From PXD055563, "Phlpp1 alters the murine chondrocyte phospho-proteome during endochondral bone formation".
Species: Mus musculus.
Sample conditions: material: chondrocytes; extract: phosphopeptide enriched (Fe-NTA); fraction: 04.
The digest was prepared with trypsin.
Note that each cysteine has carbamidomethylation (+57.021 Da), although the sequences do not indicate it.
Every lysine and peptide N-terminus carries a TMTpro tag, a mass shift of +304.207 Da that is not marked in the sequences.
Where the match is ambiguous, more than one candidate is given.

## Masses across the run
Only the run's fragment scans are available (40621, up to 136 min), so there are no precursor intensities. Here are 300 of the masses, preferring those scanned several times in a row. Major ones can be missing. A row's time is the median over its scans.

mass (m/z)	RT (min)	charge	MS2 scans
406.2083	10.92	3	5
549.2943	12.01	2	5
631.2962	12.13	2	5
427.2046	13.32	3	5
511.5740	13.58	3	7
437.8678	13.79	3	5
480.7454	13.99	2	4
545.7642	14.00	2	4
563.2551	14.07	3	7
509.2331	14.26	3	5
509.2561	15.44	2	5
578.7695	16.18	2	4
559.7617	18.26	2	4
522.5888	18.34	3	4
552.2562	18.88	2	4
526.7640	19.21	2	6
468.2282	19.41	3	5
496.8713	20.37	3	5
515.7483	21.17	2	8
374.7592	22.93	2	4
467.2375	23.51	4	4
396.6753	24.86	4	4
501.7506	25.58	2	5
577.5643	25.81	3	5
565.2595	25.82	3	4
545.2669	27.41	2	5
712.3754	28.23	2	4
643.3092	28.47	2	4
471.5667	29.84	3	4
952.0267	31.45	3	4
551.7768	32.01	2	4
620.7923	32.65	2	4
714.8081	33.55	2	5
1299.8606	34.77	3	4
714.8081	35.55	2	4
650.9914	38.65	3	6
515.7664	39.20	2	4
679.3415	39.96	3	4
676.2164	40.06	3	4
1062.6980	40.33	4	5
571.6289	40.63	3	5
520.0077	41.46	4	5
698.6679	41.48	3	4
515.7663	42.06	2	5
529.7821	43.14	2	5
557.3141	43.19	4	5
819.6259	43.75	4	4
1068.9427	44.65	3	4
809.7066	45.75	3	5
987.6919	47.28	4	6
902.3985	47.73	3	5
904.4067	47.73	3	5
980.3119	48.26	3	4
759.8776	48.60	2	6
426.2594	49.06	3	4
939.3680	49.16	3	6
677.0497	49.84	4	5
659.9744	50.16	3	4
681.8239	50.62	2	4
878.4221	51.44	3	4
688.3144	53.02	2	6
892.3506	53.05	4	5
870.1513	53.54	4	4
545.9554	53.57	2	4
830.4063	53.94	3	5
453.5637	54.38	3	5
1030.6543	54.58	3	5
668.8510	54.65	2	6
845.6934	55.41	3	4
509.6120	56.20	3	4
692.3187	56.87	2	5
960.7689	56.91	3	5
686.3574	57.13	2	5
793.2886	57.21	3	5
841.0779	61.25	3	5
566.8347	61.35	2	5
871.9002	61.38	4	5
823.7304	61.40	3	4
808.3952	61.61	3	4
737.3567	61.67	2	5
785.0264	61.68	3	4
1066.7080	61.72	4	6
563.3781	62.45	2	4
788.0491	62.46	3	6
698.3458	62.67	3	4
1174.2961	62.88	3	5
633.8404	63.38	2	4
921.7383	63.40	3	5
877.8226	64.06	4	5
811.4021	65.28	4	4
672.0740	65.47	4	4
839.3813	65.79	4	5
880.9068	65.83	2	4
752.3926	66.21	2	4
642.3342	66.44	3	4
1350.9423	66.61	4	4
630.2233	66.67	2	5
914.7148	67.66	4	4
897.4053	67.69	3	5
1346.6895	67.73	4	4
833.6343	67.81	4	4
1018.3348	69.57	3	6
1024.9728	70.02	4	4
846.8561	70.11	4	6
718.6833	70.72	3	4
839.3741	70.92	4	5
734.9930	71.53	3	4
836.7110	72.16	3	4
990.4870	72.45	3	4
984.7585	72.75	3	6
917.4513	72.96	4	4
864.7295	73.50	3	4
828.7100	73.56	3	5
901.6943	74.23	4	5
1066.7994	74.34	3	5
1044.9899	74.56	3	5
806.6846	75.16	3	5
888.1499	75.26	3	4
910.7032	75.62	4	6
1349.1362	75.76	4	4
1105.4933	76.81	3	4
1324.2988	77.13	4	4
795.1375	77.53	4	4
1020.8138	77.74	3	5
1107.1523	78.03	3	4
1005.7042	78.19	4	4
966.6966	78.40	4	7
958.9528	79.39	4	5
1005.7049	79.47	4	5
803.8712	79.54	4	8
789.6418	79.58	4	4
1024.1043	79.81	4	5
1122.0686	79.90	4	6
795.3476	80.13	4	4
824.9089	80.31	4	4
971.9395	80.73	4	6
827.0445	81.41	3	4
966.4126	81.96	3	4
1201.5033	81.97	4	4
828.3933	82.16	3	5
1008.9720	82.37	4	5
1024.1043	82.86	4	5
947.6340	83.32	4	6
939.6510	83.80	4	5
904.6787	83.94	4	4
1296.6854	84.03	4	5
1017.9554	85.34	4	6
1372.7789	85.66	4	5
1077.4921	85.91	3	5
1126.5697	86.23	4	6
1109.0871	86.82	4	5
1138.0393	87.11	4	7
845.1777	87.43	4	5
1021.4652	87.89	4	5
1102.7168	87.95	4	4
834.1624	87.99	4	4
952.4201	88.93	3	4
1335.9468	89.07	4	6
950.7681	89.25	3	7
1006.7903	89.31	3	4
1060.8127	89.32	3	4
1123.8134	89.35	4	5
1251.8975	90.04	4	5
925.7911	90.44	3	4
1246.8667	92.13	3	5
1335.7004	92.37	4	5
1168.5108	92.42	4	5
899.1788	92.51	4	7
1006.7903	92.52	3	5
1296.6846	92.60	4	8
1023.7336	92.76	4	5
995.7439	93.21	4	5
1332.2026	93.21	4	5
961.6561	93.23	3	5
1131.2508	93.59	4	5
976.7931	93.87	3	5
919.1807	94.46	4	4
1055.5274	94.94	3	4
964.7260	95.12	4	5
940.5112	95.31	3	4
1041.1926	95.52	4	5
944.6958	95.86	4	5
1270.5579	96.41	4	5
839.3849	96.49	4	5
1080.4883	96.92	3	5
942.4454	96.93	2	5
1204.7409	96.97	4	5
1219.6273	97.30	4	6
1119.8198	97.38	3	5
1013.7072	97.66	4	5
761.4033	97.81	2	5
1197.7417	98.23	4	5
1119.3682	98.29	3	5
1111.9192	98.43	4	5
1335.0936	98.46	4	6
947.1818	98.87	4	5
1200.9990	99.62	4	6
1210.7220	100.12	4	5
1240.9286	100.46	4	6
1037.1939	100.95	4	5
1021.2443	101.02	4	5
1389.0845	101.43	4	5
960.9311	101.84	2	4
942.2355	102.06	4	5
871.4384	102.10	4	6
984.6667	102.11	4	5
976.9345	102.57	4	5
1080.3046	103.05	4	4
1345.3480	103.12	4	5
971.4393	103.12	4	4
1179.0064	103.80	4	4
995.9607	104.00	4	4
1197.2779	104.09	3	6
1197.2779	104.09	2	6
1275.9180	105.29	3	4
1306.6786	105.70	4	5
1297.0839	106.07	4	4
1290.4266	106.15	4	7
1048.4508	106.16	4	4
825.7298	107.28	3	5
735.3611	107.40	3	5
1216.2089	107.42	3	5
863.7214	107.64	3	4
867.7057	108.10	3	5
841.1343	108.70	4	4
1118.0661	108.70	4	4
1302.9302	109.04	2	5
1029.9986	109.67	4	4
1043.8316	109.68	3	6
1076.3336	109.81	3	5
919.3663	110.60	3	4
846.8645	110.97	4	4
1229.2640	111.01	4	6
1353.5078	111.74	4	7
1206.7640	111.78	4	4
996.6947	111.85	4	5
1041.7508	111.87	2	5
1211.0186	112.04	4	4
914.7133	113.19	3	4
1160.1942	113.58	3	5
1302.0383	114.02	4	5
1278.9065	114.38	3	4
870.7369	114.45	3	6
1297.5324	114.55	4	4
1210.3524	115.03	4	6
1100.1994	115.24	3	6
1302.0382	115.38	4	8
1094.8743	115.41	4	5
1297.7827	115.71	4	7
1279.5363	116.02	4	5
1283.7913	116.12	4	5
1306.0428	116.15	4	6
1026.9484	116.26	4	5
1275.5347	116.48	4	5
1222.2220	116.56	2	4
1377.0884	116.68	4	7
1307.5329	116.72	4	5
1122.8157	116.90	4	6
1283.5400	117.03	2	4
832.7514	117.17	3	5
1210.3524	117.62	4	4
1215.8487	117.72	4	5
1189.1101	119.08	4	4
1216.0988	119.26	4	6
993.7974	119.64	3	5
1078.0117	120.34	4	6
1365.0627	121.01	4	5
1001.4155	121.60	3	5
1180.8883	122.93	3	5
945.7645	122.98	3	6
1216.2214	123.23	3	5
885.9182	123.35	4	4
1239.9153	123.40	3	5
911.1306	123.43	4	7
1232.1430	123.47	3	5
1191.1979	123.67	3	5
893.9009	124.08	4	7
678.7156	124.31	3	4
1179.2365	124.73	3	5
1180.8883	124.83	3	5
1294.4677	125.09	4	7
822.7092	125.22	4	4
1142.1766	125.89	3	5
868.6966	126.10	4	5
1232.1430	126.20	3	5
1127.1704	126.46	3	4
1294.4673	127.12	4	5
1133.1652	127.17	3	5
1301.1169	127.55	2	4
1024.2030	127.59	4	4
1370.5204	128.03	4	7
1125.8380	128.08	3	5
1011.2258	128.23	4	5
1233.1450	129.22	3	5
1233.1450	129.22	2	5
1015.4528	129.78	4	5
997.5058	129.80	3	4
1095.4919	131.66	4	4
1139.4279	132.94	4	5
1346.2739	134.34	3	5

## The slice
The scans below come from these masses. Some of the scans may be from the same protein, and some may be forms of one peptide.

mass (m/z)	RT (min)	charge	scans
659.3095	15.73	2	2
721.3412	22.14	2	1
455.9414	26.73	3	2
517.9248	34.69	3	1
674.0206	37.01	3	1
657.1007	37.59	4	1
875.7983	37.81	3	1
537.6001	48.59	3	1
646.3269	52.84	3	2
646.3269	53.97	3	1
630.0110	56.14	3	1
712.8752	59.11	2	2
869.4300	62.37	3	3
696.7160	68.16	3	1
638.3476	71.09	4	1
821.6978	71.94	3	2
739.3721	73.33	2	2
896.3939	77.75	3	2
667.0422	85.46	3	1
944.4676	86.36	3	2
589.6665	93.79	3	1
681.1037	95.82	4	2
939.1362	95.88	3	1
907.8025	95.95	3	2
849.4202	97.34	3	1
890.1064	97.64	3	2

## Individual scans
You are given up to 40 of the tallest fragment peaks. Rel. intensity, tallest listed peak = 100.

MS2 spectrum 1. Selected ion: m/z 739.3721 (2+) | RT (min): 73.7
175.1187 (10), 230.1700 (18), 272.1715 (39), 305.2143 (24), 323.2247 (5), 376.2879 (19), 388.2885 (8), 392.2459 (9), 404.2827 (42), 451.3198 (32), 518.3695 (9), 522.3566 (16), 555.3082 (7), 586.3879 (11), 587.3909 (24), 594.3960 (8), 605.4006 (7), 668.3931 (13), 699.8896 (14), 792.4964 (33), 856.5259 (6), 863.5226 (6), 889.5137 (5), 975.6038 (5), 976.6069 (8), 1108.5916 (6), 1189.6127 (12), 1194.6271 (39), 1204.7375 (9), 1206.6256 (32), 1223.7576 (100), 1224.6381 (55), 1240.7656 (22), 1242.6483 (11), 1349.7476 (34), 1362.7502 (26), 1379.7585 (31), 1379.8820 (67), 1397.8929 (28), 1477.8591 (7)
Sequence: SYLLGNSS(ph)PR, likely or SYLLGNS(ph)SPR, long shot
These differ only in where the modification sits.
Peak labels (best match): y2 (272.1715); intact tag (305.2143); b3 (668.3931); y1 (175.1187); b1 (392.2459); b2 (555.3082); b8-H3PO4 (1108.5916)

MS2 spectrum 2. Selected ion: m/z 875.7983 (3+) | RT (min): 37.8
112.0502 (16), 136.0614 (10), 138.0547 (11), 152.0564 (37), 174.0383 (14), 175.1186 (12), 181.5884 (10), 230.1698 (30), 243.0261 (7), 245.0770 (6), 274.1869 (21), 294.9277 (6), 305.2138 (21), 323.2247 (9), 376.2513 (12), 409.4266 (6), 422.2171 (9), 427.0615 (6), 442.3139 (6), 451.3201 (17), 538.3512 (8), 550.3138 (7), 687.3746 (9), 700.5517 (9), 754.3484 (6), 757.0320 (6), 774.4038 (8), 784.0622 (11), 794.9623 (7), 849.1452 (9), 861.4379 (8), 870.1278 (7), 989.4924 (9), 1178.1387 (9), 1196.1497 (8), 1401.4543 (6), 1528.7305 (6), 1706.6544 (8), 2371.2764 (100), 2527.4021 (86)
Sequence: ASSHSSQSQGGGS(ph)VTKK, toss-up or ASSHSSQS(ph)QGGGSVTKK, long shot or ASSHSSQSQGGGSVT(ph)KK, long shot
These differ only in where the modification sits.
Peak labels (best match): intact tag (305.2138); y1 (451.3201); b1 (376.2513); b4 (687.3746); b6-H2O(2+) (422.2171); b7 (989.4924); b5 (774.4038); b6 (861.4379); b3 (550.3138); p-NH3(3+) (870.1278); y2(2+) (442.3139)

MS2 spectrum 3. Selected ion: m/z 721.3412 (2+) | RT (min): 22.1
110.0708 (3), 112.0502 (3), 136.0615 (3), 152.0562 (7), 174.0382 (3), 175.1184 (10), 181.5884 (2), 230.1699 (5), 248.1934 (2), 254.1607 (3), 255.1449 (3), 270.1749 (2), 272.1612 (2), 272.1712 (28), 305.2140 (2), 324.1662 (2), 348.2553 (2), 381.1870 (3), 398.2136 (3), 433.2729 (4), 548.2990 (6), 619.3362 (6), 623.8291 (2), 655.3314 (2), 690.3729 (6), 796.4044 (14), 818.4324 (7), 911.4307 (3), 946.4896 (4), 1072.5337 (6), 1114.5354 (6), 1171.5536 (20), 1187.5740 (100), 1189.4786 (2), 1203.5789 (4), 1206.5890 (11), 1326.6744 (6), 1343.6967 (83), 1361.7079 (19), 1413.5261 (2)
Sequence: QDAAQQGS(ph)PR, near certain
Peak labels: y2 (272.1712); y8-H3PO4 (796.4044); y1 (175.1184); b5 (818.4324); b8-H3PO4 (1072.5337); b3 (619.3362); b2 (548.2990); b4 (690.3729); b6 (946.4896); b1 (433.2729); y2-NH3 (255.1449); y9-H3PO4 (911.4307); y4-H3PO4 (398.2136); y2-H2O (254.1607); intact tag (305.2140)

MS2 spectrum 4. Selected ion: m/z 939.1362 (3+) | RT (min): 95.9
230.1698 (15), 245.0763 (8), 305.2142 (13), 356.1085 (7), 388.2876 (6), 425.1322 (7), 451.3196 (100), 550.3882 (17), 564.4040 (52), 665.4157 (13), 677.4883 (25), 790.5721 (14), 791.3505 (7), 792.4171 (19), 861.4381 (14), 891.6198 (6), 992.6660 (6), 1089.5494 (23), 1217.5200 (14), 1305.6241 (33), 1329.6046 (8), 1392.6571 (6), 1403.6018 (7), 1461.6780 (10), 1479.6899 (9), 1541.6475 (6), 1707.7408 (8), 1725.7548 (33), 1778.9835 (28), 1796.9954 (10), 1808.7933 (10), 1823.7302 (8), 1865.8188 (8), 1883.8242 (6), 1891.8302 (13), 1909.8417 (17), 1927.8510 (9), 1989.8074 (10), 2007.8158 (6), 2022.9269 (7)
Sequence: ERSDS(ph)LDTDSSMDTTLILK, likely or ERSDSLDT(ph)DSSMDTTLILK, long shot
These differ only in where the modification sits.
Peak labels (best match): y1 (451.3196); y2 (564.4040); b13-H3PO4 (1725.7548); b9-H3PO4 (1305.6241); y3 (677.4883); b7-H3PO4 (1089.5494); b4 (792.4171); b5-H3PO4 (861.4381); y4 (790.5721); intact tag (305.2142); b15-H3PO4 (1927.8510); b11-H3PO4 (1479.6899); b13 (1823.7302); b9 (1403.6018); b10-H3PO4 (1392.6571); y5 (891.6198); b15-H2O (2007.8158); y6 (992.6660)

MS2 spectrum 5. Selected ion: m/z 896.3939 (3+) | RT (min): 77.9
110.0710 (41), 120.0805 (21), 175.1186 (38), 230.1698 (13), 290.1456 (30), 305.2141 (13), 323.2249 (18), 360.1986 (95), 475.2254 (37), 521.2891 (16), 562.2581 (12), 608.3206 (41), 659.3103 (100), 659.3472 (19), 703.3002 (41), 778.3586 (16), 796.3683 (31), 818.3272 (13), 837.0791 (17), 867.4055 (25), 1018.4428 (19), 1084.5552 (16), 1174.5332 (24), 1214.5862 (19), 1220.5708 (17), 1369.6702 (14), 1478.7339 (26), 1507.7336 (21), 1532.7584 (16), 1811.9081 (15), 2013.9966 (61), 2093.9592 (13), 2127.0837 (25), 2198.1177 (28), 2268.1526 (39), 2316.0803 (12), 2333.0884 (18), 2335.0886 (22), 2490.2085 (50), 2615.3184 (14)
Sequence: RTVS(ph)QQS(ph)FDGVSLDSGGPDDR, toss-up or RT(ph)VSQQS(ph)FDGVSLDSGGPDDR, long shot
These differ only in where the modification sits.
Peak labels (best match): y7 (703.3002); y1 (175.1186); y2 (290.1456); y12 (1174.5332); Imm-F (120.0805); y10 (1018.4428); b6 (1084.5552); intact tag (305.2141); y8 (818.3272)

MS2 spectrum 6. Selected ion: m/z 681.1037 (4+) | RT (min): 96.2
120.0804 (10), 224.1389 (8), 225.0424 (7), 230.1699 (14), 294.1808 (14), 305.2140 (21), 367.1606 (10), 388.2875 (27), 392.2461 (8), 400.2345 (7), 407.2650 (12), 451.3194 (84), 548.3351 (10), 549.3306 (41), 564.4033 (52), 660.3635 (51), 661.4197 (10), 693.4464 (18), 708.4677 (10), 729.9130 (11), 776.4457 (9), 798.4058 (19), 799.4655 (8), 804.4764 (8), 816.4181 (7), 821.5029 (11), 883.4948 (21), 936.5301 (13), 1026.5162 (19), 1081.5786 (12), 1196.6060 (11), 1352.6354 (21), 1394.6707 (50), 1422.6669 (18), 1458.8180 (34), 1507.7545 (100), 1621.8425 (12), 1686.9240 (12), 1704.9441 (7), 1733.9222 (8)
Sequence: SAS(ph)QSS(ph)LDKLDQELK, likely or SAS(ph)QS(ph)SLDKLDQELK, long shot or SASQS(ph)S(ph)LDKLDQELK, long shot
These differ only in where the modification sits.
Peak labels (best match): y1 (451.3194); y2 (564.4033); b4-H3PO4 (660.3635); intact tag (305.2140); y3 (693.4464); y5 (936.5301); y4 (821.5029); internal LDK (661.4197); internal DKLD (776.4457); b1 (392.2461); y4-NH3 (804.4764)

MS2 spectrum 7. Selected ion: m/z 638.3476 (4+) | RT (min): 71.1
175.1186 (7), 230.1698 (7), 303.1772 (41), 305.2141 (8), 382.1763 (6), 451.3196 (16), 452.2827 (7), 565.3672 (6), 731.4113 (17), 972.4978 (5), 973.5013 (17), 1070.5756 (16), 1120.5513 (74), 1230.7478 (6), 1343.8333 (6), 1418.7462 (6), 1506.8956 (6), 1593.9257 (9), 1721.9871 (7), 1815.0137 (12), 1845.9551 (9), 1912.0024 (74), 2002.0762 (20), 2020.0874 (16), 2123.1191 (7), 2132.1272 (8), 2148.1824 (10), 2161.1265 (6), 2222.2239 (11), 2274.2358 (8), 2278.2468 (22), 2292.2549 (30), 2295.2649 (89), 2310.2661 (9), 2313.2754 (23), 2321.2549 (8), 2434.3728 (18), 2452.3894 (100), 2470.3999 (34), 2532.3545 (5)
Sequence: RSNS(ph)QSYIGRPIQLDK, toss-up or RS(ph)NSQSYIGRPIQLDK, long shot or RSNSQS(ph)YIGRPIQLDK, long shot
These differ only in where the modification sits.
Peak labels (best match): b15-H3PO4 (2002.0762); b4-H3PO4 (731.4113); y1 (451.3196); y11 (1593.9257); intact tag (305.2141); y12 (1721.9871); y8 (1230.7478); y10 (1506.8956); y9 (1343.8333)

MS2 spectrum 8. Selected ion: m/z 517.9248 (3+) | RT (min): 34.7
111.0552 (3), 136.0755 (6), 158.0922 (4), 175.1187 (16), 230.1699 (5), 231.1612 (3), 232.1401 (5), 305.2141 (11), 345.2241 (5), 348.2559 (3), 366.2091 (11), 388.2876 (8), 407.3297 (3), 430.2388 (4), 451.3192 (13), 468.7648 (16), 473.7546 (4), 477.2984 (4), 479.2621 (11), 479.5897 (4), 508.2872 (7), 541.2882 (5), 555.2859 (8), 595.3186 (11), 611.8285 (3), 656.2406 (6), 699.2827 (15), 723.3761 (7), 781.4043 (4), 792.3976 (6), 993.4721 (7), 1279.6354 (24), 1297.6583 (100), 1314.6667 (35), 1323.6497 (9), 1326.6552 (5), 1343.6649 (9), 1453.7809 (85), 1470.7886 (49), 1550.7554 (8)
Sequence: RSNS(ph)QSYIGR, very likely or RS(ph)NSQSYIGR, long shot
These differ only in where the modification sits.
Peak labels (best match): y1 (175.1187); b4-H3PO4(2+) (366.2091); intact tag (305.2141); y5 (595.3186); b7-H3PO4(2+) (555.2859); y9-H3PO4 (993.4721); y4 (508.2872); y6 (723.3761); Imm-Y (136.0755); y7-H3PO4 (792.3976); y2 (232.1401); y3 (345.2241); y1-NH3 (158.0922); b6-H3PO4(2+) (473.7546); b5-H3PO4(2+) (430.2388); b8-H3PO4(2+) (611.8285); b1(2+) (231.1612)

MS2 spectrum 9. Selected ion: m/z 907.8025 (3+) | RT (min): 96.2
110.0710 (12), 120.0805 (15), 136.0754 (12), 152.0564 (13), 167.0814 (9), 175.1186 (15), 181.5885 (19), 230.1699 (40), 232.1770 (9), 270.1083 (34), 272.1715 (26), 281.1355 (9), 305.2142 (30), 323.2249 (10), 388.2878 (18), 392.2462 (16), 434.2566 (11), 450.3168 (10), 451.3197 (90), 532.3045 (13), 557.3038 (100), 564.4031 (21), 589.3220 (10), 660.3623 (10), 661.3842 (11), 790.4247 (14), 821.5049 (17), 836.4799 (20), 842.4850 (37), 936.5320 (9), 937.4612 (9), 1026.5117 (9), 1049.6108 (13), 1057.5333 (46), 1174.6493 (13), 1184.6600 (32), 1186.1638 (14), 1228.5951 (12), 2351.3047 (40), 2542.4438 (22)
Sequence: SAS(ph)QS(ph)SLDKLDQELK, toss-up or SAS(ph)QSS(ph)LDKLDQELK, toss-up or SASQS(ph)S(ph)LDKLDQELK, long shot
These differ only in where the modification sits.
Peak labels (best match): y1 (451.3197); intact tag (305.2142); y2 (564.4031); y4 (821.5049); b1 (392.2462); y6 (1049.6108); b3-H3PO4 (532.3045); b4-H3PO4 (660.3623); y5 (936.5320)

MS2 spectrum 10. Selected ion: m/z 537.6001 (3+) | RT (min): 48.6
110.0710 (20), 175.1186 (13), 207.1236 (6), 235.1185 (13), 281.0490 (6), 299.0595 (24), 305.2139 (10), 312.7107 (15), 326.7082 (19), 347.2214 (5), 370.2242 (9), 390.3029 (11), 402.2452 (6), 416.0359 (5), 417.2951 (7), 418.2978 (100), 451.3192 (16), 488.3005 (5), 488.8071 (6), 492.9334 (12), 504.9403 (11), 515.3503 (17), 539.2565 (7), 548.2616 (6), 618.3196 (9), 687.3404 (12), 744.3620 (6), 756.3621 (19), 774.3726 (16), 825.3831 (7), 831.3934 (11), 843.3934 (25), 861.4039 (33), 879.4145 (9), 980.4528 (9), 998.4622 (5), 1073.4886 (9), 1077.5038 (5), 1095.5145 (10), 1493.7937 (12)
Sequence: IPHSSS(ph)SENIR, very likely or IPHSS(ph)SSENIR, long shot
These differ only in where the modification sits.
Peak labels (best match): b1 (418.2978); y8-H3PO4 (861.4039); Imm-H (110.0710); b3(2+) (326.7082); b2 (515.3503); y7-H3PO4 (774.3726); internal PH (235.1185); y1 (175.1186); y6-H3PO4 (687.3404); p-H3PO4(3+) (504.9403); a1 (390.3029); y10-H3PO4 (1095.5145); intact tag (305.2139); b4(2+) (370.2242); y5 (618.3196); y3 (402.2452); y10-H3PO4(2+) (548.2616); internal PH-CO (207.1236); y9-H3PO4 (998.4622)

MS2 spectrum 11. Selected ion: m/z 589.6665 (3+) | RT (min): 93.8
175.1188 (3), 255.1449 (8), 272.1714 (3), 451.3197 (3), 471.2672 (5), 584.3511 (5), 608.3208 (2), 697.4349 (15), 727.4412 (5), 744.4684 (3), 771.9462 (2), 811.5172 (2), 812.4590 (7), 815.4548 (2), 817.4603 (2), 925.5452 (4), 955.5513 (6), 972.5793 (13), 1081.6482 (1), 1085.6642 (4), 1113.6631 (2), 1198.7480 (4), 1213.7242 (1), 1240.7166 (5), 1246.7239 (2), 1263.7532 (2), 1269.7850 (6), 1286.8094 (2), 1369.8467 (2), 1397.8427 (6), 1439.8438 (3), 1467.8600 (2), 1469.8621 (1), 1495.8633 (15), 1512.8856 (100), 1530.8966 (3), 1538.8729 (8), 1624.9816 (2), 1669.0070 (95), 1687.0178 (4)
Sequence: TIS(ph)RIDLLAQPR, toss-up or T(ph)ISRIDLLAQPR, toss-up
These differ only in where the modification sits.
Peak labels (best match): y6 (697.4349); b6-H3PO4 (972.5793); y2-NH3 (255.1449); y7 (812.4590); b10-H3PO4 (1397.8427); b9-H3PO4 (1269.7850); y4 (471.2672); y5 (584.3511); y8 (925.5452); b7-H3PO4 (1085.6642); b8-H3PO4 (1198.7480); y2 (272.1714); b4-H3PO4 (744.4684); y1 (175.1188); y11-H3PO4 (1263.7532); y9 (1081.6482)

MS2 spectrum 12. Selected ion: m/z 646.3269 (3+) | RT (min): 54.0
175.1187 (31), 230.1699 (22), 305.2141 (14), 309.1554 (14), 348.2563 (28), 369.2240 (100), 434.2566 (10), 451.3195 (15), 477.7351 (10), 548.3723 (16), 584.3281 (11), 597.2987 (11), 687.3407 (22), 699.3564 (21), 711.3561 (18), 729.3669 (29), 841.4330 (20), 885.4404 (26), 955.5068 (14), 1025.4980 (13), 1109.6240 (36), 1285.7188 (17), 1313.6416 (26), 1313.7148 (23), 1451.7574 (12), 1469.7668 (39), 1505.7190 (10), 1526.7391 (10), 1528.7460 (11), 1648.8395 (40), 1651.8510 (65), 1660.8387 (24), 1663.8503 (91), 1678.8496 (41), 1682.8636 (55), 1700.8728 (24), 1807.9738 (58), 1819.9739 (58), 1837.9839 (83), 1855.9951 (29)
Sequence: EKEN(deam)GFS(ph)SPPR, toss-up
Peak labels: y3 (369.2240); y1 (175.1187); y7-H3PO4 (729.3669); intact tag (305.2141); b5(2+) (584.3281); b1 (434.2566)

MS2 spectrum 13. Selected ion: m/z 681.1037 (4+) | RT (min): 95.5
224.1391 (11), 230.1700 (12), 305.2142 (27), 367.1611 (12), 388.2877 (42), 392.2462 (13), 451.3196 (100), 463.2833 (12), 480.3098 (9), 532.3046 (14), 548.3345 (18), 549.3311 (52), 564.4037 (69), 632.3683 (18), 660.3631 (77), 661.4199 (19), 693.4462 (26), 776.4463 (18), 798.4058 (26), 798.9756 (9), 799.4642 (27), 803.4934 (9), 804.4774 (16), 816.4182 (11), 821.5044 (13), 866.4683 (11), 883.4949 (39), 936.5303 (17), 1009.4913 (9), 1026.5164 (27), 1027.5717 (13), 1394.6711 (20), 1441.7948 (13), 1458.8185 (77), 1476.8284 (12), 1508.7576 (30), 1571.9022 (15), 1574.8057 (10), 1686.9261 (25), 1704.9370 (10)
Sequence: SAS(ph)QSS(ph)LDKLDQELK, toss-up or SAS(ph)QS(ph)SLDKLDQELK, toss-up or SASQS(ph)S(ph)LDKLDQELK, long shot
These differ only in where the modification sits.
Peak labels (best match): y1 (451.3196); b4-H3PO4 (660.3631); y2 (564.4037); intact tag (305.2142); y3 (693.4462); internal LDK (661.4199); internal DKLD (776.4463); y5 (936.5303); y4-NH3 (804.4774); b3-H3PO4 (532.3046); b1 (392.2462); y4 (821.5044); b2 (463.2833); b9-H3PO4 (1574.8057); y8(2+) (798.9756); y4-H2O (803.4934)

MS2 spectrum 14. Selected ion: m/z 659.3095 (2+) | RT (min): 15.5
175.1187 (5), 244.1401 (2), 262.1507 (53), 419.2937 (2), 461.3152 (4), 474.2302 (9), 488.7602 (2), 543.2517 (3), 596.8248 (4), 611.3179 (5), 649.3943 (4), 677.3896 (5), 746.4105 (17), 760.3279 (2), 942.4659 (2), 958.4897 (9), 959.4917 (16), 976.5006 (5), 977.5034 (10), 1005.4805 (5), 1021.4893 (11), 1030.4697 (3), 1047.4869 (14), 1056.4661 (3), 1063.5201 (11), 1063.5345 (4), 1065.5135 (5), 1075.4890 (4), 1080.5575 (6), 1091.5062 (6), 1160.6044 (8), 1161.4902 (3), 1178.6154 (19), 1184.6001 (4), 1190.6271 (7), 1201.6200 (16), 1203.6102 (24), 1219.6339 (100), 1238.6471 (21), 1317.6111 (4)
Sequence: RSES(ph)PDSR, near certain
Peak labels: y2 (262.1507); b4-H3PO4 (746.4105); y4 (474.2302); b6-H3PO4 (958.4897); y1 (175.1187); b3 (677.3896); a3 (649.3943); p (1317.6111); b1 (461.3152); y5-H3PO4 (543.2517); b6 (1056.4661); y2-H2O (244.1401)

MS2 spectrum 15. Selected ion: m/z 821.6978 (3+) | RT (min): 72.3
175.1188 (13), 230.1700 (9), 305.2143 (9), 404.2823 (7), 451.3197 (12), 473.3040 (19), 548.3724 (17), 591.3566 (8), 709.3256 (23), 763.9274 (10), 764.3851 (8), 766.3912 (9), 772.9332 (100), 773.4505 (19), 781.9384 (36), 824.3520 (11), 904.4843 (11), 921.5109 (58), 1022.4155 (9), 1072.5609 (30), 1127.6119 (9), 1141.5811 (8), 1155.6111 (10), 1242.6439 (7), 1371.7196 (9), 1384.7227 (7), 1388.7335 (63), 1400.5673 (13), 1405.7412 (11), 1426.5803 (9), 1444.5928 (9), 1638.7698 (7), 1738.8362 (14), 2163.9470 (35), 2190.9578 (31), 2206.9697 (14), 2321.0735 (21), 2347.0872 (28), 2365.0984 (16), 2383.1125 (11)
Sequence: RFPTDYASTS(ph)EDEFGSNR, likely or RFPTDYAST(ph)SEDEFGSNR, long shot
These differ only in where the modification sits.
Peak labels (best match): b5 (921.5109); y6 (709.3256); y1 (175.1188); y7 (824.3520); b5-NH3 (904.4843); b7 (1155.6111); y13-H3PO4 (1444.5928); intact tag (305.2143); y9-H3PO4 (1022.4155); a7 (1127.6119); b2-NH3 (591.3566); b8 (1242.6439)

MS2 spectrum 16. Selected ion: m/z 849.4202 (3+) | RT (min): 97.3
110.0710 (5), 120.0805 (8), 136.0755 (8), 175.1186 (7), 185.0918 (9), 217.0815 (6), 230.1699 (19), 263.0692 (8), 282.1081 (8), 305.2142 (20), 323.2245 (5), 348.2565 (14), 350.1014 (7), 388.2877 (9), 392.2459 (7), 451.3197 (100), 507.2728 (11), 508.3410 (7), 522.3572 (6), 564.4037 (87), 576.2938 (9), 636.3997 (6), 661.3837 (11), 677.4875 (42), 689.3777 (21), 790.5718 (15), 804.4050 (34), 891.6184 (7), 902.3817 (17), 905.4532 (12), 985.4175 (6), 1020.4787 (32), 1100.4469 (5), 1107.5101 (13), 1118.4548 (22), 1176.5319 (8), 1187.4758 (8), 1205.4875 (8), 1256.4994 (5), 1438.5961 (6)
Sequence: SDS(ph)LDTDSSM(ox)DTTLILK, very likely
Peak labels: y1 (451.3197); y2 (564.4037); y3 (677.4875); b5-H3PO4 (804.4050); b7 (1118.4548); b4-H3PO4 (689.3777); intact tag (305.2142); b5 (902.3817); y4 (790.5718); b8-H3PO4 (1107.5101); b6-H3PO4 (905.4532); b2 (507.2728); b3-H3PO4 (576.2938); b8 (1205.4875); internal M(ox)D (263.0692); b8-H2O (1187.4758); b1 (392.2459); internal SM(ox)D (350.1014); y5 (891.6184); b6-H2O (985.4175); internal DT (217.0815); b7-H2O (1100.4469)

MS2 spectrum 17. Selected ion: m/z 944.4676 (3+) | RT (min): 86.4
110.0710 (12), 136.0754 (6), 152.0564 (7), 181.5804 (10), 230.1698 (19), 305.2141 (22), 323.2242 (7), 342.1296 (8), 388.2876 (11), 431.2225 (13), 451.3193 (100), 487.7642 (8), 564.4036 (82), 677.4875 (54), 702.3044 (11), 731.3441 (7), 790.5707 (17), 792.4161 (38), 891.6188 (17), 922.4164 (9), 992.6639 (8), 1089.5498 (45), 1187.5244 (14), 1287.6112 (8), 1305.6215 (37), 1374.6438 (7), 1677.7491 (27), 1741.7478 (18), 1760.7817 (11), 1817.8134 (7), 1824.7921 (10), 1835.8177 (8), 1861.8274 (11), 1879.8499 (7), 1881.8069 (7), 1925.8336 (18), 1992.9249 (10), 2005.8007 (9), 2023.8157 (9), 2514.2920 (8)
Against scan 16, the neutral mass is about 285.14 Da heavier. Shared peaks include scan 16's y1, y2, y3, y4 and y5. Shifted by that mass: that scan's b2 to 792.4161 (b4 here), b5 to 1187.5244 (b7 here).
Sequence: ERSDS(ph)LDTDSSM(ox)DTTLILK, very likely
Peak labels: y1 (451.3193); y2 (564.4036); y3 (677.4875); b7-H3PO4 (1089.5498); b4 (792.4161); b9-H3PO4 (1305.6215); intact tag (305.2141); b13-H3PO4 (1741.7478); y4 (790.5707); y5 (891.6188); b7 (1187.5244); b5-H3PO4(2+) (431.2225); b9(2+) (702.3044); b15-H2O (2023.8157); b6-H3PO4(2+) (487.7642); y6 (992.6639)

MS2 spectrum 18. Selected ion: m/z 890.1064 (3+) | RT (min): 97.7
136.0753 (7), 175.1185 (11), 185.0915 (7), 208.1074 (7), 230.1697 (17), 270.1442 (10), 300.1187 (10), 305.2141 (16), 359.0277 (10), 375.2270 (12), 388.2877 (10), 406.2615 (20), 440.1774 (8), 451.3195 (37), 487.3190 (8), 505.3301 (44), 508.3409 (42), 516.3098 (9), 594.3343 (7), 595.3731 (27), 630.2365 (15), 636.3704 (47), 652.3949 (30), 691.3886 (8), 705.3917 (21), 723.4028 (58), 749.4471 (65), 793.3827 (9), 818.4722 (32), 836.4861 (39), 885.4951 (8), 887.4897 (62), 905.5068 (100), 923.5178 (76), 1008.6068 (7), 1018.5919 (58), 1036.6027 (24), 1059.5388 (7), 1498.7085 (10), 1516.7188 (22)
Sequence: TVMSLSLPSDGTGDSS(ph)PGSGK, near certain
Peak labels: b6-H2O (905.5068); b6 (923.5178); y5 (749.4471); b4 (723.4028); b7-H2O (1018.5919); b3 (636.3704); b2 (505.3301); y2 (508.3409); b5 (836.4861); y1 (451.3195); b5-H2O (818.4722); y4 (652.3949); y3 (595.3731); b7 (1036.6027); b4-H2O (705.3917); b1 (406.2615); intact tag (305.2141); y5(2+) (375.2270); internal PSD (300.1187); b2-H2O (487.3190); internal PS (185.0915); a7 (1008.6068)

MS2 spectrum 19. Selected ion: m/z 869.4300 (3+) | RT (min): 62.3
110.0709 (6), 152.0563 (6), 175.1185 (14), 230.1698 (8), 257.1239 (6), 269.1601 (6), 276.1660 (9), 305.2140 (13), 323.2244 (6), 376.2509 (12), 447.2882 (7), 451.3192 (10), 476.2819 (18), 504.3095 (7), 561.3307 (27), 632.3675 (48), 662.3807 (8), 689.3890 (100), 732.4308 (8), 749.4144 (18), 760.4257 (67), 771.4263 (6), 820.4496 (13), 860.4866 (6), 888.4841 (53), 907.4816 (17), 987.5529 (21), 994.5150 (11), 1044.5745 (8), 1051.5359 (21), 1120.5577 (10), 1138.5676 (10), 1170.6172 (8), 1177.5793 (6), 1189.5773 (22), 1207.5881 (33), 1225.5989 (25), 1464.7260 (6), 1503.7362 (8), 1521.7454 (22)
Sequence: AAGGAGAQVGGS(ph)ISSGSSASSVTVTR, very likely or AAGGAGAQVGGSIS(ph)SGSSASSVTVTR, long shot
These differ only in where the modification sits.
Peak labels (best match): b6 (689.3890); b7 (760.4257); b8 (888.4841); b5 (632.3675); y13-H2O (1207.5881); b4 (561.3307); y13 (1225.5989); y17-H3PO4 (1521.7454); b9 (987.5529); y11 (1051.5359); y4 (476.2819); y7 (749.4144); y9 (907.4816); y1 (175.1185); y8 (820.4496); intact tag (305.2140); b1 (376.2509); y10 (994.5150); y12 (1138.5676); y12-H2O (1120.5577); y2 (276.1660); y6 (662.3807); b10 (1044.5745); a7 (732.4308); b12-H3PO4 (1170.6172); b2 (447.2882); b3 (504.3095); a8 (860.4866); internal GAQ (257.1239); y16-H3PO4 (1464.7260)

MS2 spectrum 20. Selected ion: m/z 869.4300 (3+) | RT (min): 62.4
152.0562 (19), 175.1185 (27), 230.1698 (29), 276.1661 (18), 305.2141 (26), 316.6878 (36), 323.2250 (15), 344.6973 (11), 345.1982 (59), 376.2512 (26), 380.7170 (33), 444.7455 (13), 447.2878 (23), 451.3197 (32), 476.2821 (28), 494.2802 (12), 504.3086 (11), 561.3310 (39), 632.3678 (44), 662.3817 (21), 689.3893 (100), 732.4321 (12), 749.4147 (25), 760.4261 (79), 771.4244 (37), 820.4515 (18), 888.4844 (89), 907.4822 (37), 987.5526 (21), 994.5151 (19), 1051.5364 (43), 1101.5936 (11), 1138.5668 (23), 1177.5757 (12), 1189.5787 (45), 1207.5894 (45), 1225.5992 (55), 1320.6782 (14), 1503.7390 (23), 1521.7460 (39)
Same precursor as scan 19 and at about the same time. The peaks in common include that scan's y6, y7, y8, y9, y10, y11, y12 and y13.
Sequence: AAGGAGAQVGGS(ph)ISSGSSASSVTVTR, likely or AAGGAGAQVGGSIS(ph)SGSSASSVTVTR, long shot
These differ only in where the modification sits.
Peak labels (best match): b6 (689.3893); b8 (888.4844); b7 (760.4261); y13 (1225.5992); y13-H2O (1207.5894); b5 (632.3678); y11 (1051.5364); b4 (561.3310); y17-H3PO4 (1521.7460); y9 (907.4822); y4 (476.2821); y1 (175.1185); b1 (376.2512); intact tag (305.2141); y7 (749.4147); b2 (447.2878); y12 (1138.5668); b9 (987.5526); y6 (662.3817); y10 (994.5151); y2 (276.1661); y8 (820.4515); y14-H2O (1320.6782); a7 (732.4321); b3 (504.3086); b11 (1101.5936)

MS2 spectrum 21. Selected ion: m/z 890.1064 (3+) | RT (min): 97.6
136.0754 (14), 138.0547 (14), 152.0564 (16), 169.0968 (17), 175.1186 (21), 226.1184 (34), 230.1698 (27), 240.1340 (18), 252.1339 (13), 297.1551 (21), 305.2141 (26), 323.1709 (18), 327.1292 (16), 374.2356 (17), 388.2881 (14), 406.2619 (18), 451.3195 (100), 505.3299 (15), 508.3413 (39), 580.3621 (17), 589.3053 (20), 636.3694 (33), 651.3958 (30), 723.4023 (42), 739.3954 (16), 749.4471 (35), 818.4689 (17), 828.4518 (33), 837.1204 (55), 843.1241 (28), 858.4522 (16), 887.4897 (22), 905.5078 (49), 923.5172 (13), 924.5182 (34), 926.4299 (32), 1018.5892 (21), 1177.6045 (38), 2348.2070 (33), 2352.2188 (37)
The same precursor as scan 18 and at about the same time. Shared peaks include scan 18's b1, b2, b3, b4, b6, y1, y2 and y5.
Sequence: TVMSLSLPSDGTGDSS(ph)PGSGK, toss-up or TVMSLS(ph)LPSDGTGDSSPGSGK, long shot
These differ only in where the modification sits.
Peak labels (best match): y1 (451.3195); b6-H2O (905.5078); b4 (723.4023); y2 (508.3413); y5 (749.4471); b3 (636.3694); intact tag (305.2141); b7-H2O (1018.5892); b1 (406.2619); b5-H2O (818.4689); b2 (505.3299); b6 (923.5172)

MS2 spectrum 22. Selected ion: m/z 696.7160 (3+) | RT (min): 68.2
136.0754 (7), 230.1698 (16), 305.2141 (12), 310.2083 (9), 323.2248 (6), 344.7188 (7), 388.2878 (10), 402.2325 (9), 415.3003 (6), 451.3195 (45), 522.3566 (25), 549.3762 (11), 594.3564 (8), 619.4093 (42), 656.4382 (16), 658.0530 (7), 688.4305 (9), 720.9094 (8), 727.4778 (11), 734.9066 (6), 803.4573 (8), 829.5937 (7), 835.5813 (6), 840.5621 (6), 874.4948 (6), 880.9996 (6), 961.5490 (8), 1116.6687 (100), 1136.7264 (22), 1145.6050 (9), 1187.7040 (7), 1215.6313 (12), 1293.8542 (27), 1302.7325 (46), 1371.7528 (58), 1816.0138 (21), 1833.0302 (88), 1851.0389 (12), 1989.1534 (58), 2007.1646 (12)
Sequence: RVIAISGDADS(ph)PAK, very likely
Peak labels: b8 (1116.6687); b11-H3PO4 (1371.7528); b10 (1302.7325); y1 (451.3195); y3 (619.4093); y2 (522.3566); b3-NH3 (656.4382); intact tag (305.2141); b4-NH3 (727.4778); y5-H3PO4(2+) (402.2325); y3(2+) (310.2083); y4-H3PO4 (688.4305); y5-H3PO4 (803.4573); b9(2+) (594.3564); y4-H3PO4(2+) (344.7188); b9 (1187.7040); b12-H3PO4(2+) (734.9066); y6-H3PO4 (874.4948); b5-NH3 (840.5621)

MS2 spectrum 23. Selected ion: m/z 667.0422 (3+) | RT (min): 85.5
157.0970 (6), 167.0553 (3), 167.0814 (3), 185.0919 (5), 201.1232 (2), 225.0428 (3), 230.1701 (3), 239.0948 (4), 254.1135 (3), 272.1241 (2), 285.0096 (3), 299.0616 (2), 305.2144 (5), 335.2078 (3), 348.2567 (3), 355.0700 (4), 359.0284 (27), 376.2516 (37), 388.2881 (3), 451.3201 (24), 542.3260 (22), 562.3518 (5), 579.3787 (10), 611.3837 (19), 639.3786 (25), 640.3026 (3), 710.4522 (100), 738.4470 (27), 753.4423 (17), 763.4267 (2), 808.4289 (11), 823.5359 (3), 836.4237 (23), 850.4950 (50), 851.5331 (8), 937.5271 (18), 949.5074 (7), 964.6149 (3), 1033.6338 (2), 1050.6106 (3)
Sequence: APS(ph)PVLLSPSSQK, near certain
Peak labels: y5 (850.4950); b1 (376.2516); b5-H3PO4 (738.4470); b4-H3PO4 (639.3786); y1 (451.3201); b5 (836.4237); b3-H3PO4 (542.3260); y6 (937.5271); y4 (753.4423); a5 (808.4289); y2 (579.3787); b6-H3PO4 (851.5331); b6 (949.5074); internal SP-CO (157.0970); internal SP (185.0919); y2-NH3 (562.3518); intact tag (305.2144); a1 (348.2567); internal SPS-H2O (254.1135); b3 (640.3026); y7 (1050.6106); b7-H3PO4 (964.6149); internal SP-H2O (167.0814); internal LS (201.1232); internal SPS (272.1241)

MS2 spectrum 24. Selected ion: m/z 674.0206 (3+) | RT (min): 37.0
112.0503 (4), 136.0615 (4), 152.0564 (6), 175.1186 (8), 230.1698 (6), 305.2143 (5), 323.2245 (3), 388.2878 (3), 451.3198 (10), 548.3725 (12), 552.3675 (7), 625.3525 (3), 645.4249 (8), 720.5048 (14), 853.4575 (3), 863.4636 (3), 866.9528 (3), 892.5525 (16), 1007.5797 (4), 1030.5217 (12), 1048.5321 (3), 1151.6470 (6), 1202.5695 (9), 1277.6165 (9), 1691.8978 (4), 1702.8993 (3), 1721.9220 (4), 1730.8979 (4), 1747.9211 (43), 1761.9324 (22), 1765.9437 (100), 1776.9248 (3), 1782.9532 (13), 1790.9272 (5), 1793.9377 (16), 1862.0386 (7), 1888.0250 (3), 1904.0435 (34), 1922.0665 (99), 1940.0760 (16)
Sequence: ARAS(ph)NEDGDIKR, very likely
Peak labels: y5 (892.5525); y3 (720.5048); b7-H3PO4 (1030.5217); b9-H3PO4 (1202.5695); y1 (175.1186); intact tag (305.2143); y6 (1007.5797)

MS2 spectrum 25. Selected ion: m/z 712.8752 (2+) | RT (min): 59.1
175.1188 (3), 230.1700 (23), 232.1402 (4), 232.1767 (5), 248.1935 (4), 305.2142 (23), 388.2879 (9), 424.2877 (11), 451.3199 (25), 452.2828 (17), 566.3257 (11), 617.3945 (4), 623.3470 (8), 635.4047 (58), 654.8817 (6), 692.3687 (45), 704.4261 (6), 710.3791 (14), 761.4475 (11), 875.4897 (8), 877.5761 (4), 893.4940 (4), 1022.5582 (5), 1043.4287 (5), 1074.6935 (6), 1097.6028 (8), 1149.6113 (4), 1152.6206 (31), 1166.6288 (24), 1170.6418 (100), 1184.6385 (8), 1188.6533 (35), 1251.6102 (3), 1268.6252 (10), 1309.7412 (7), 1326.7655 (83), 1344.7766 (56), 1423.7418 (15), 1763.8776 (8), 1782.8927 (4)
Sequence: FNGS(ph)PSK, very likely
Peak labels: y3 (635.4047); b4-H3PO4 (692.3687); y1 (451.3199); intact tag (305.2142); b1 (452.2828); b2 (566.3257); a1 (424.2877); y5-H3PO4 (761.4475); b3 (623.3470); y6-H3PO4 (875.4897); y4-H3PO4 (704.4261); y3-H2O (617.3945)

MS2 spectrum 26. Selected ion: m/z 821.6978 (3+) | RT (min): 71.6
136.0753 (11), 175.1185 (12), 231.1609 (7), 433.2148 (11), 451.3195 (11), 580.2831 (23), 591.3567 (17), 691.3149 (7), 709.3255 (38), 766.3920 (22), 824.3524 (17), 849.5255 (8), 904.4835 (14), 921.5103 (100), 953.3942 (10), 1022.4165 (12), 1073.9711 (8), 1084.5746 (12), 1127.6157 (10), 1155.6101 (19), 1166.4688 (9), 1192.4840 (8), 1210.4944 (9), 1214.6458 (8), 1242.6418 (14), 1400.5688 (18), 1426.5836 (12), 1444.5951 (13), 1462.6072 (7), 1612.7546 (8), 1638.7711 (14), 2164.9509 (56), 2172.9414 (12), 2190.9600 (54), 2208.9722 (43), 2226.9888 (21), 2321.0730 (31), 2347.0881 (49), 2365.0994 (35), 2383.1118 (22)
Sequence: RFPTDYASTS(ph)EDEFGSNR, very likely or RFPTDYAST(ph)SEDEFGSNR, long shot
These differ only in where the modification sits.
Peak labels (best match): b5 (921.5103); y6 (709.3255); y5 (580.2831); b7 (1155.6101); b2-NH3 (591.3567); y7 (824.3524); b8 (1242.6418); b5-NH3 (904.4835); y13-H3PO4 (1444.5951); b6 (1084.5746); y1 (175.1185); y9-H3PO4 (1022.4165); Imm-Y (136.0753); y4 (433.2148); a7 (1127.6157); y8 (953.3942); y11-H3PO4 (1210.4944); a8 (1214.6458); b1(2+) (231.1609); y6-H2O (691.3149)

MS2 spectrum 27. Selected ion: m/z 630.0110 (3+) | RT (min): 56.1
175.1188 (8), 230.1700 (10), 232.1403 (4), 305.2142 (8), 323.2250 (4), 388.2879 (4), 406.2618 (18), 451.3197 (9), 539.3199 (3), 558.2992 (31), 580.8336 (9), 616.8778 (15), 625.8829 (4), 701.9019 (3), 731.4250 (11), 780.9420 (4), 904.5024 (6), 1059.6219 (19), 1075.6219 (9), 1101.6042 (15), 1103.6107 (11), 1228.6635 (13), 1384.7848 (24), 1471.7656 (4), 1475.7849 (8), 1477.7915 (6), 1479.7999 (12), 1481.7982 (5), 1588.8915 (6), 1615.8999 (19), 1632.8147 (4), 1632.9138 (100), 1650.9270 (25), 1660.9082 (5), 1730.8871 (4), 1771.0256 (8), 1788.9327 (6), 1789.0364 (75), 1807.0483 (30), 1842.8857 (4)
Sequence: TPLDKS(ph)PTQGR, near certain
Peak labels: y5 (558.2992); y10-H3PO4 (1384.7848); y7-H3PO4 (1059.6219); b1 (406.2618); b6-H3PO4(2+) (616.8778); b4 (731.4250); intact tag (305.2142); y1 (175.1188); y2 (232.1403)

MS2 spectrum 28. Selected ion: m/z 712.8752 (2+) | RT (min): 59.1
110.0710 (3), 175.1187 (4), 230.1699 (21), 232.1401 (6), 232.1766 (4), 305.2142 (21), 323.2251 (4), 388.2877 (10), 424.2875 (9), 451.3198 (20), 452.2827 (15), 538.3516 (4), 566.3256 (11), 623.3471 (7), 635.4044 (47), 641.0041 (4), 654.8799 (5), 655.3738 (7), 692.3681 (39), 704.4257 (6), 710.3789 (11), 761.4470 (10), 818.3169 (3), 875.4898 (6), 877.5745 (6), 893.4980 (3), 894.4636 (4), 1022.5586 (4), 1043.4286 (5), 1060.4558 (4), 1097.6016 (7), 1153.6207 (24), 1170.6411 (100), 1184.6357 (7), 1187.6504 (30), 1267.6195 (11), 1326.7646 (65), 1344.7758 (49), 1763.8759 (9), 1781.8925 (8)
Same precursor as scan 25 and at about the same time. Shared peaks include scan 25's b1, b2, b3, y1 and y3.
Sequence: FNGS(ph)PSK, near certain
Peak labels: y3 (635.4044); b4-H3PO4 (692.3681); intact tag (305.2142); y1 (451.3198); b1 (452.2827); b2 (566.3256); y5-H3PO4 (761.4470); a1 (424.2875); b3 (623.3471); y6-H3PO4 (875.4898); y4-H3PO4 (704.4257); y2 (538.3516)

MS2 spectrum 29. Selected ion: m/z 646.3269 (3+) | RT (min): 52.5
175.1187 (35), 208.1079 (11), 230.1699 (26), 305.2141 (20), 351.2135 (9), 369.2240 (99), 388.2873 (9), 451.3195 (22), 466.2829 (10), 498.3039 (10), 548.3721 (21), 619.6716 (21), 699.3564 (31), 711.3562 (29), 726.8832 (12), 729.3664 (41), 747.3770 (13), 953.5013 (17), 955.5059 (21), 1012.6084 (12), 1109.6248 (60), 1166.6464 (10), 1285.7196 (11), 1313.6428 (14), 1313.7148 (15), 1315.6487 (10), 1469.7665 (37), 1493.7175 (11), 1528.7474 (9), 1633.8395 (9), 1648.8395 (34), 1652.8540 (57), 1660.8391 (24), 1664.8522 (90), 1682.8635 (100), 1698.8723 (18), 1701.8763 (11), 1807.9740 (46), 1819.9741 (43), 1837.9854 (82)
Sequence: EKEN(deam)GFS(ph)SPPR, long shot
Peak labels: y3 (369.2240); b10-H3PO4 (1664.8522); y7-H3PO4 (729.3664); y1 (175.1187); intact tag (305.2141); b3(2+) (498.3039); y3-H2O (351.2135)

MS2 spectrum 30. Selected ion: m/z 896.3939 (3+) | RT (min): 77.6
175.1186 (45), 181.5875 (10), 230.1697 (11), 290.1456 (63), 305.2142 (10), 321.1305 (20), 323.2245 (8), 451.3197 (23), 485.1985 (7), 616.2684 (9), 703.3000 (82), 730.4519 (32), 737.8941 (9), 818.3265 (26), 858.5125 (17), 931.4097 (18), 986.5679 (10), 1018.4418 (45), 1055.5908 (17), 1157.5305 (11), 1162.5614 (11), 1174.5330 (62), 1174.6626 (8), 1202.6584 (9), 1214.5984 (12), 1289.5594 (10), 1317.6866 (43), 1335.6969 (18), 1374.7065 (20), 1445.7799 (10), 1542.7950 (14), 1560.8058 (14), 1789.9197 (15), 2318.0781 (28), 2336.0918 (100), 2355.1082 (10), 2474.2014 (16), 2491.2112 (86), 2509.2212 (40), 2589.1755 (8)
Sequence: RTVS(ph)QQS(ph)FDGVSLDSGGPDDR, likely or RT(ph)VSQQS(ph)FDGVSLDSGGPDDR, long shot
These differ only in where the modification sits.
Peak labels (best match): y7 (703.3000); y2 (290.1456); y12 (1174.5330); y10 (1018.4418); y1 (175.1186); b4-H3PO4 (730.4519); y8 (818.3265); y9 (931.4097); b5-H3PO4 (858.5125); y13 (1289.5594); intact tag (305.2142); b6-H3PO4 (986.5679); y6 (616.2684); y4-NH3 (485.1985)

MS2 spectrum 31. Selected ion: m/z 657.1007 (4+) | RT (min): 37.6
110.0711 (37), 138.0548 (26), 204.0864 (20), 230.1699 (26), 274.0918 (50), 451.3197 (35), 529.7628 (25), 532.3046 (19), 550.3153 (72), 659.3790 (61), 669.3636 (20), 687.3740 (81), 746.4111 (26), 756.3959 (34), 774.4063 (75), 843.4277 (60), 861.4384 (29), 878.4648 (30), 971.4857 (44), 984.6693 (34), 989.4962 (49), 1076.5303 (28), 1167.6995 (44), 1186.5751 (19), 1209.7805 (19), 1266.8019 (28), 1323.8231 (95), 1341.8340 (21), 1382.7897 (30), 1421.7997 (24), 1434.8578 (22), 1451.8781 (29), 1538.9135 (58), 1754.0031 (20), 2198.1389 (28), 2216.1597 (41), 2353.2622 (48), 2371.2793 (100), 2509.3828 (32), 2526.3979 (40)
Sequence: ASSHSSQSQGGGS(ph)VTKK, very likely or ASSHSSQS(ph)QGGGSVTKK, long shot
These differ only in where the modification sits.
Peak labels (best match): y8-H3PO4 (1323.8231); b4 (687.3740); b5 (774.4063); b3 (550.3153); a4 (659.3790); b6-H2O (843.4277); y10-H3PO4 (1538.9135); b7 (989.4962); b7-H2O (971.4857); Imm-H (110.0711); y1 (451.3197); y3 (984.6693); b5-H2O (756.3959); b6 (861.4384); y9-H3PO4 (1451.8781); y7-H3PO4 (1266.8019); b8 (1076.5303); a5 (746.4111); b8-H2O(2+) (529.7628); y8 (1421.7997); b4-H2O (669.3636); y12-H3PO4 (1754.0031); b3-H2O (532.3046); b9-H2O (1186.5751); y6-H3PO4 (1209.7805)

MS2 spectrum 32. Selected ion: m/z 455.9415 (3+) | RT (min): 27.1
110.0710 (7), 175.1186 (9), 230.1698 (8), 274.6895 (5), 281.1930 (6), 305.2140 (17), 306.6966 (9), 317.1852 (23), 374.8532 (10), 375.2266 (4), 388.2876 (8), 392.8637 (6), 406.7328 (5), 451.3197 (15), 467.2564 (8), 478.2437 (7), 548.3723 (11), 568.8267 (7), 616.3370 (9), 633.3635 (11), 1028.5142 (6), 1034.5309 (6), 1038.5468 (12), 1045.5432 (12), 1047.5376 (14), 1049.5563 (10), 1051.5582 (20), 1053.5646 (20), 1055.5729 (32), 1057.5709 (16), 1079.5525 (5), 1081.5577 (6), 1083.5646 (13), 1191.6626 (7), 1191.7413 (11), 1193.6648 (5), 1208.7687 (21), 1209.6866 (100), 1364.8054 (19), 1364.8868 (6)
Sequence: RGDQGPK, very likely
Peak labels: b3(2+) (317.1852); intact tag (305.2140); y1 (451.3197); b3 (633.3635); y2 (548.3723); b3-NH3 (616.3370); y2(2+) (274.6895)

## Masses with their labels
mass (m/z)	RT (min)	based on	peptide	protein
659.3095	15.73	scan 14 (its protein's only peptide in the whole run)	RSES(ph)PDSR	Klf12 (rests on one peptide)
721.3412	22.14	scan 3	QDAAQQGS(ph)PR	Ticrr
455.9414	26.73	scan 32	RGDQGPK	Eif4g1
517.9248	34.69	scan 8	RSNS(ph)QSYIGR (site uncertain)	Prkd1
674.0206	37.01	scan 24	ARAS(ph)NEDGDIKR	Uba2
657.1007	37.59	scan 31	ASSHSSQSQGGGS(ph)VTKK (site uncertain)	Lmna
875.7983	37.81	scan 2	ASSHSSQSQGGGS(ph)VTKK (site uncertain)	Lmna
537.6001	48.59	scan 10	IPHSSS(ph)SENIR (site uncertain)	Ssh2
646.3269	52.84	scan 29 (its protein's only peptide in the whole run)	EKEN(deam)GFS(ph)SPPR (only a guess)	Top1, if the peptide is right (rests on one peptide)
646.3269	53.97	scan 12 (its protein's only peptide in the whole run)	EKEN(deam)GFS(ph)SPPR (uncertain)	Top1, if the peptide is right (rests on one peptide)
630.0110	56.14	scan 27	TPLDKS(ph)PTQGR	Bltp3a
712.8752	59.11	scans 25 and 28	FNGS(ph)PSK	Rbl1
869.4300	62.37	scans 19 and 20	AAGGAGAQVGGS(ph)ISSGSSASSVTVTR (site uncertain)	Lmna
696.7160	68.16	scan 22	RVIAISGDADS(ph)PAK	Rbl1
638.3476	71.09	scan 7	RSNS(ph)QSYIGRPIQLDK (site uncertain)	Prkd1
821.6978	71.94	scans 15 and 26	RFPTDYASTS(ph)EDEFGSNR (site uncertain)	Cep170
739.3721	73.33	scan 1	SYLLGNSS(ph)PR (site uncertain)	Lmna
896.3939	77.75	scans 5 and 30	RTVS(ph)QQS(ph)FDGVSLDSGGPDDR (site uncertain)	Bltp3a
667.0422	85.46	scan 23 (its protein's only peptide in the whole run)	APS(ph)PVLLSPSSQK	Elk3 (rests on one peptide)
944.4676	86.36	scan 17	ERSDS(ph)LDTDSSM(ox)DTTLILK	Cep170
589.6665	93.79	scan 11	TIS(ph)RIDLLAQPR (site uncertain)	Cep170
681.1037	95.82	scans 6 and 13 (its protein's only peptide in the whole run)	SAS(ph)QSS(ph)LDKLDQELK (site uncertain)	Spag9 (rests on one peptide)
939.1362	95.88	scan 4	ERSDS(ph)LDTDSSMDTTLILK (site uncertain)	Cep170
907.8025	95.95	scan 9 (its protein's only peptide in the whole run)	SAS(ph)QS(ph)SLDKLDQELK (site uncertain)	Spag9 (rests on one peptide)
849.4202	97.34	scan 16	SDS(ph)LDTDSSM(ox)DTTLILK	Cep170
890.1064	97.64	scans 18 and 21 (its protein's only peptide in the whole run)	TVMSLSLPSDGTGDSS(ph)PGSGK	Gprin3 (rests on one peptide)

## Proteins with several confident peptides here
- Scans 1, 2, 19, 20 and 31: 3 peptides of Prelamin-A/C (Lmna, P48678). These scans cover residues 402-418, 600-625 and 646-655 of its 665 residues.
- Scans 4, 11, 15, 16, 17 and 26: 4 peptides of Centrosomal protein of 170 kDa (Cep170, Q6A065). These scans cover residues 868-886, 1133-1144 and 1222-1239 of its 1588 residues.
- Scans 5, 27 and 30: 2 peptides of MKIAA4127 protein (Bltp3a, Q570Z6). These scans cover residues 518-528 and 1173-1193 of its 1510 residues.
- Scans 7 and 8: 2 peptides of Serine/threonine-protein kinase D1 (Prkd1, Q62101). These scans cover residues 252-267 of its 918 residues.
- Scans 22, 25 and 28: 2 peptides of Retinoblastoma-like protein 1 (Rbl1, Q64701). These scans cover residues 1001-1007 and 1026-1039 of its 1063 residues.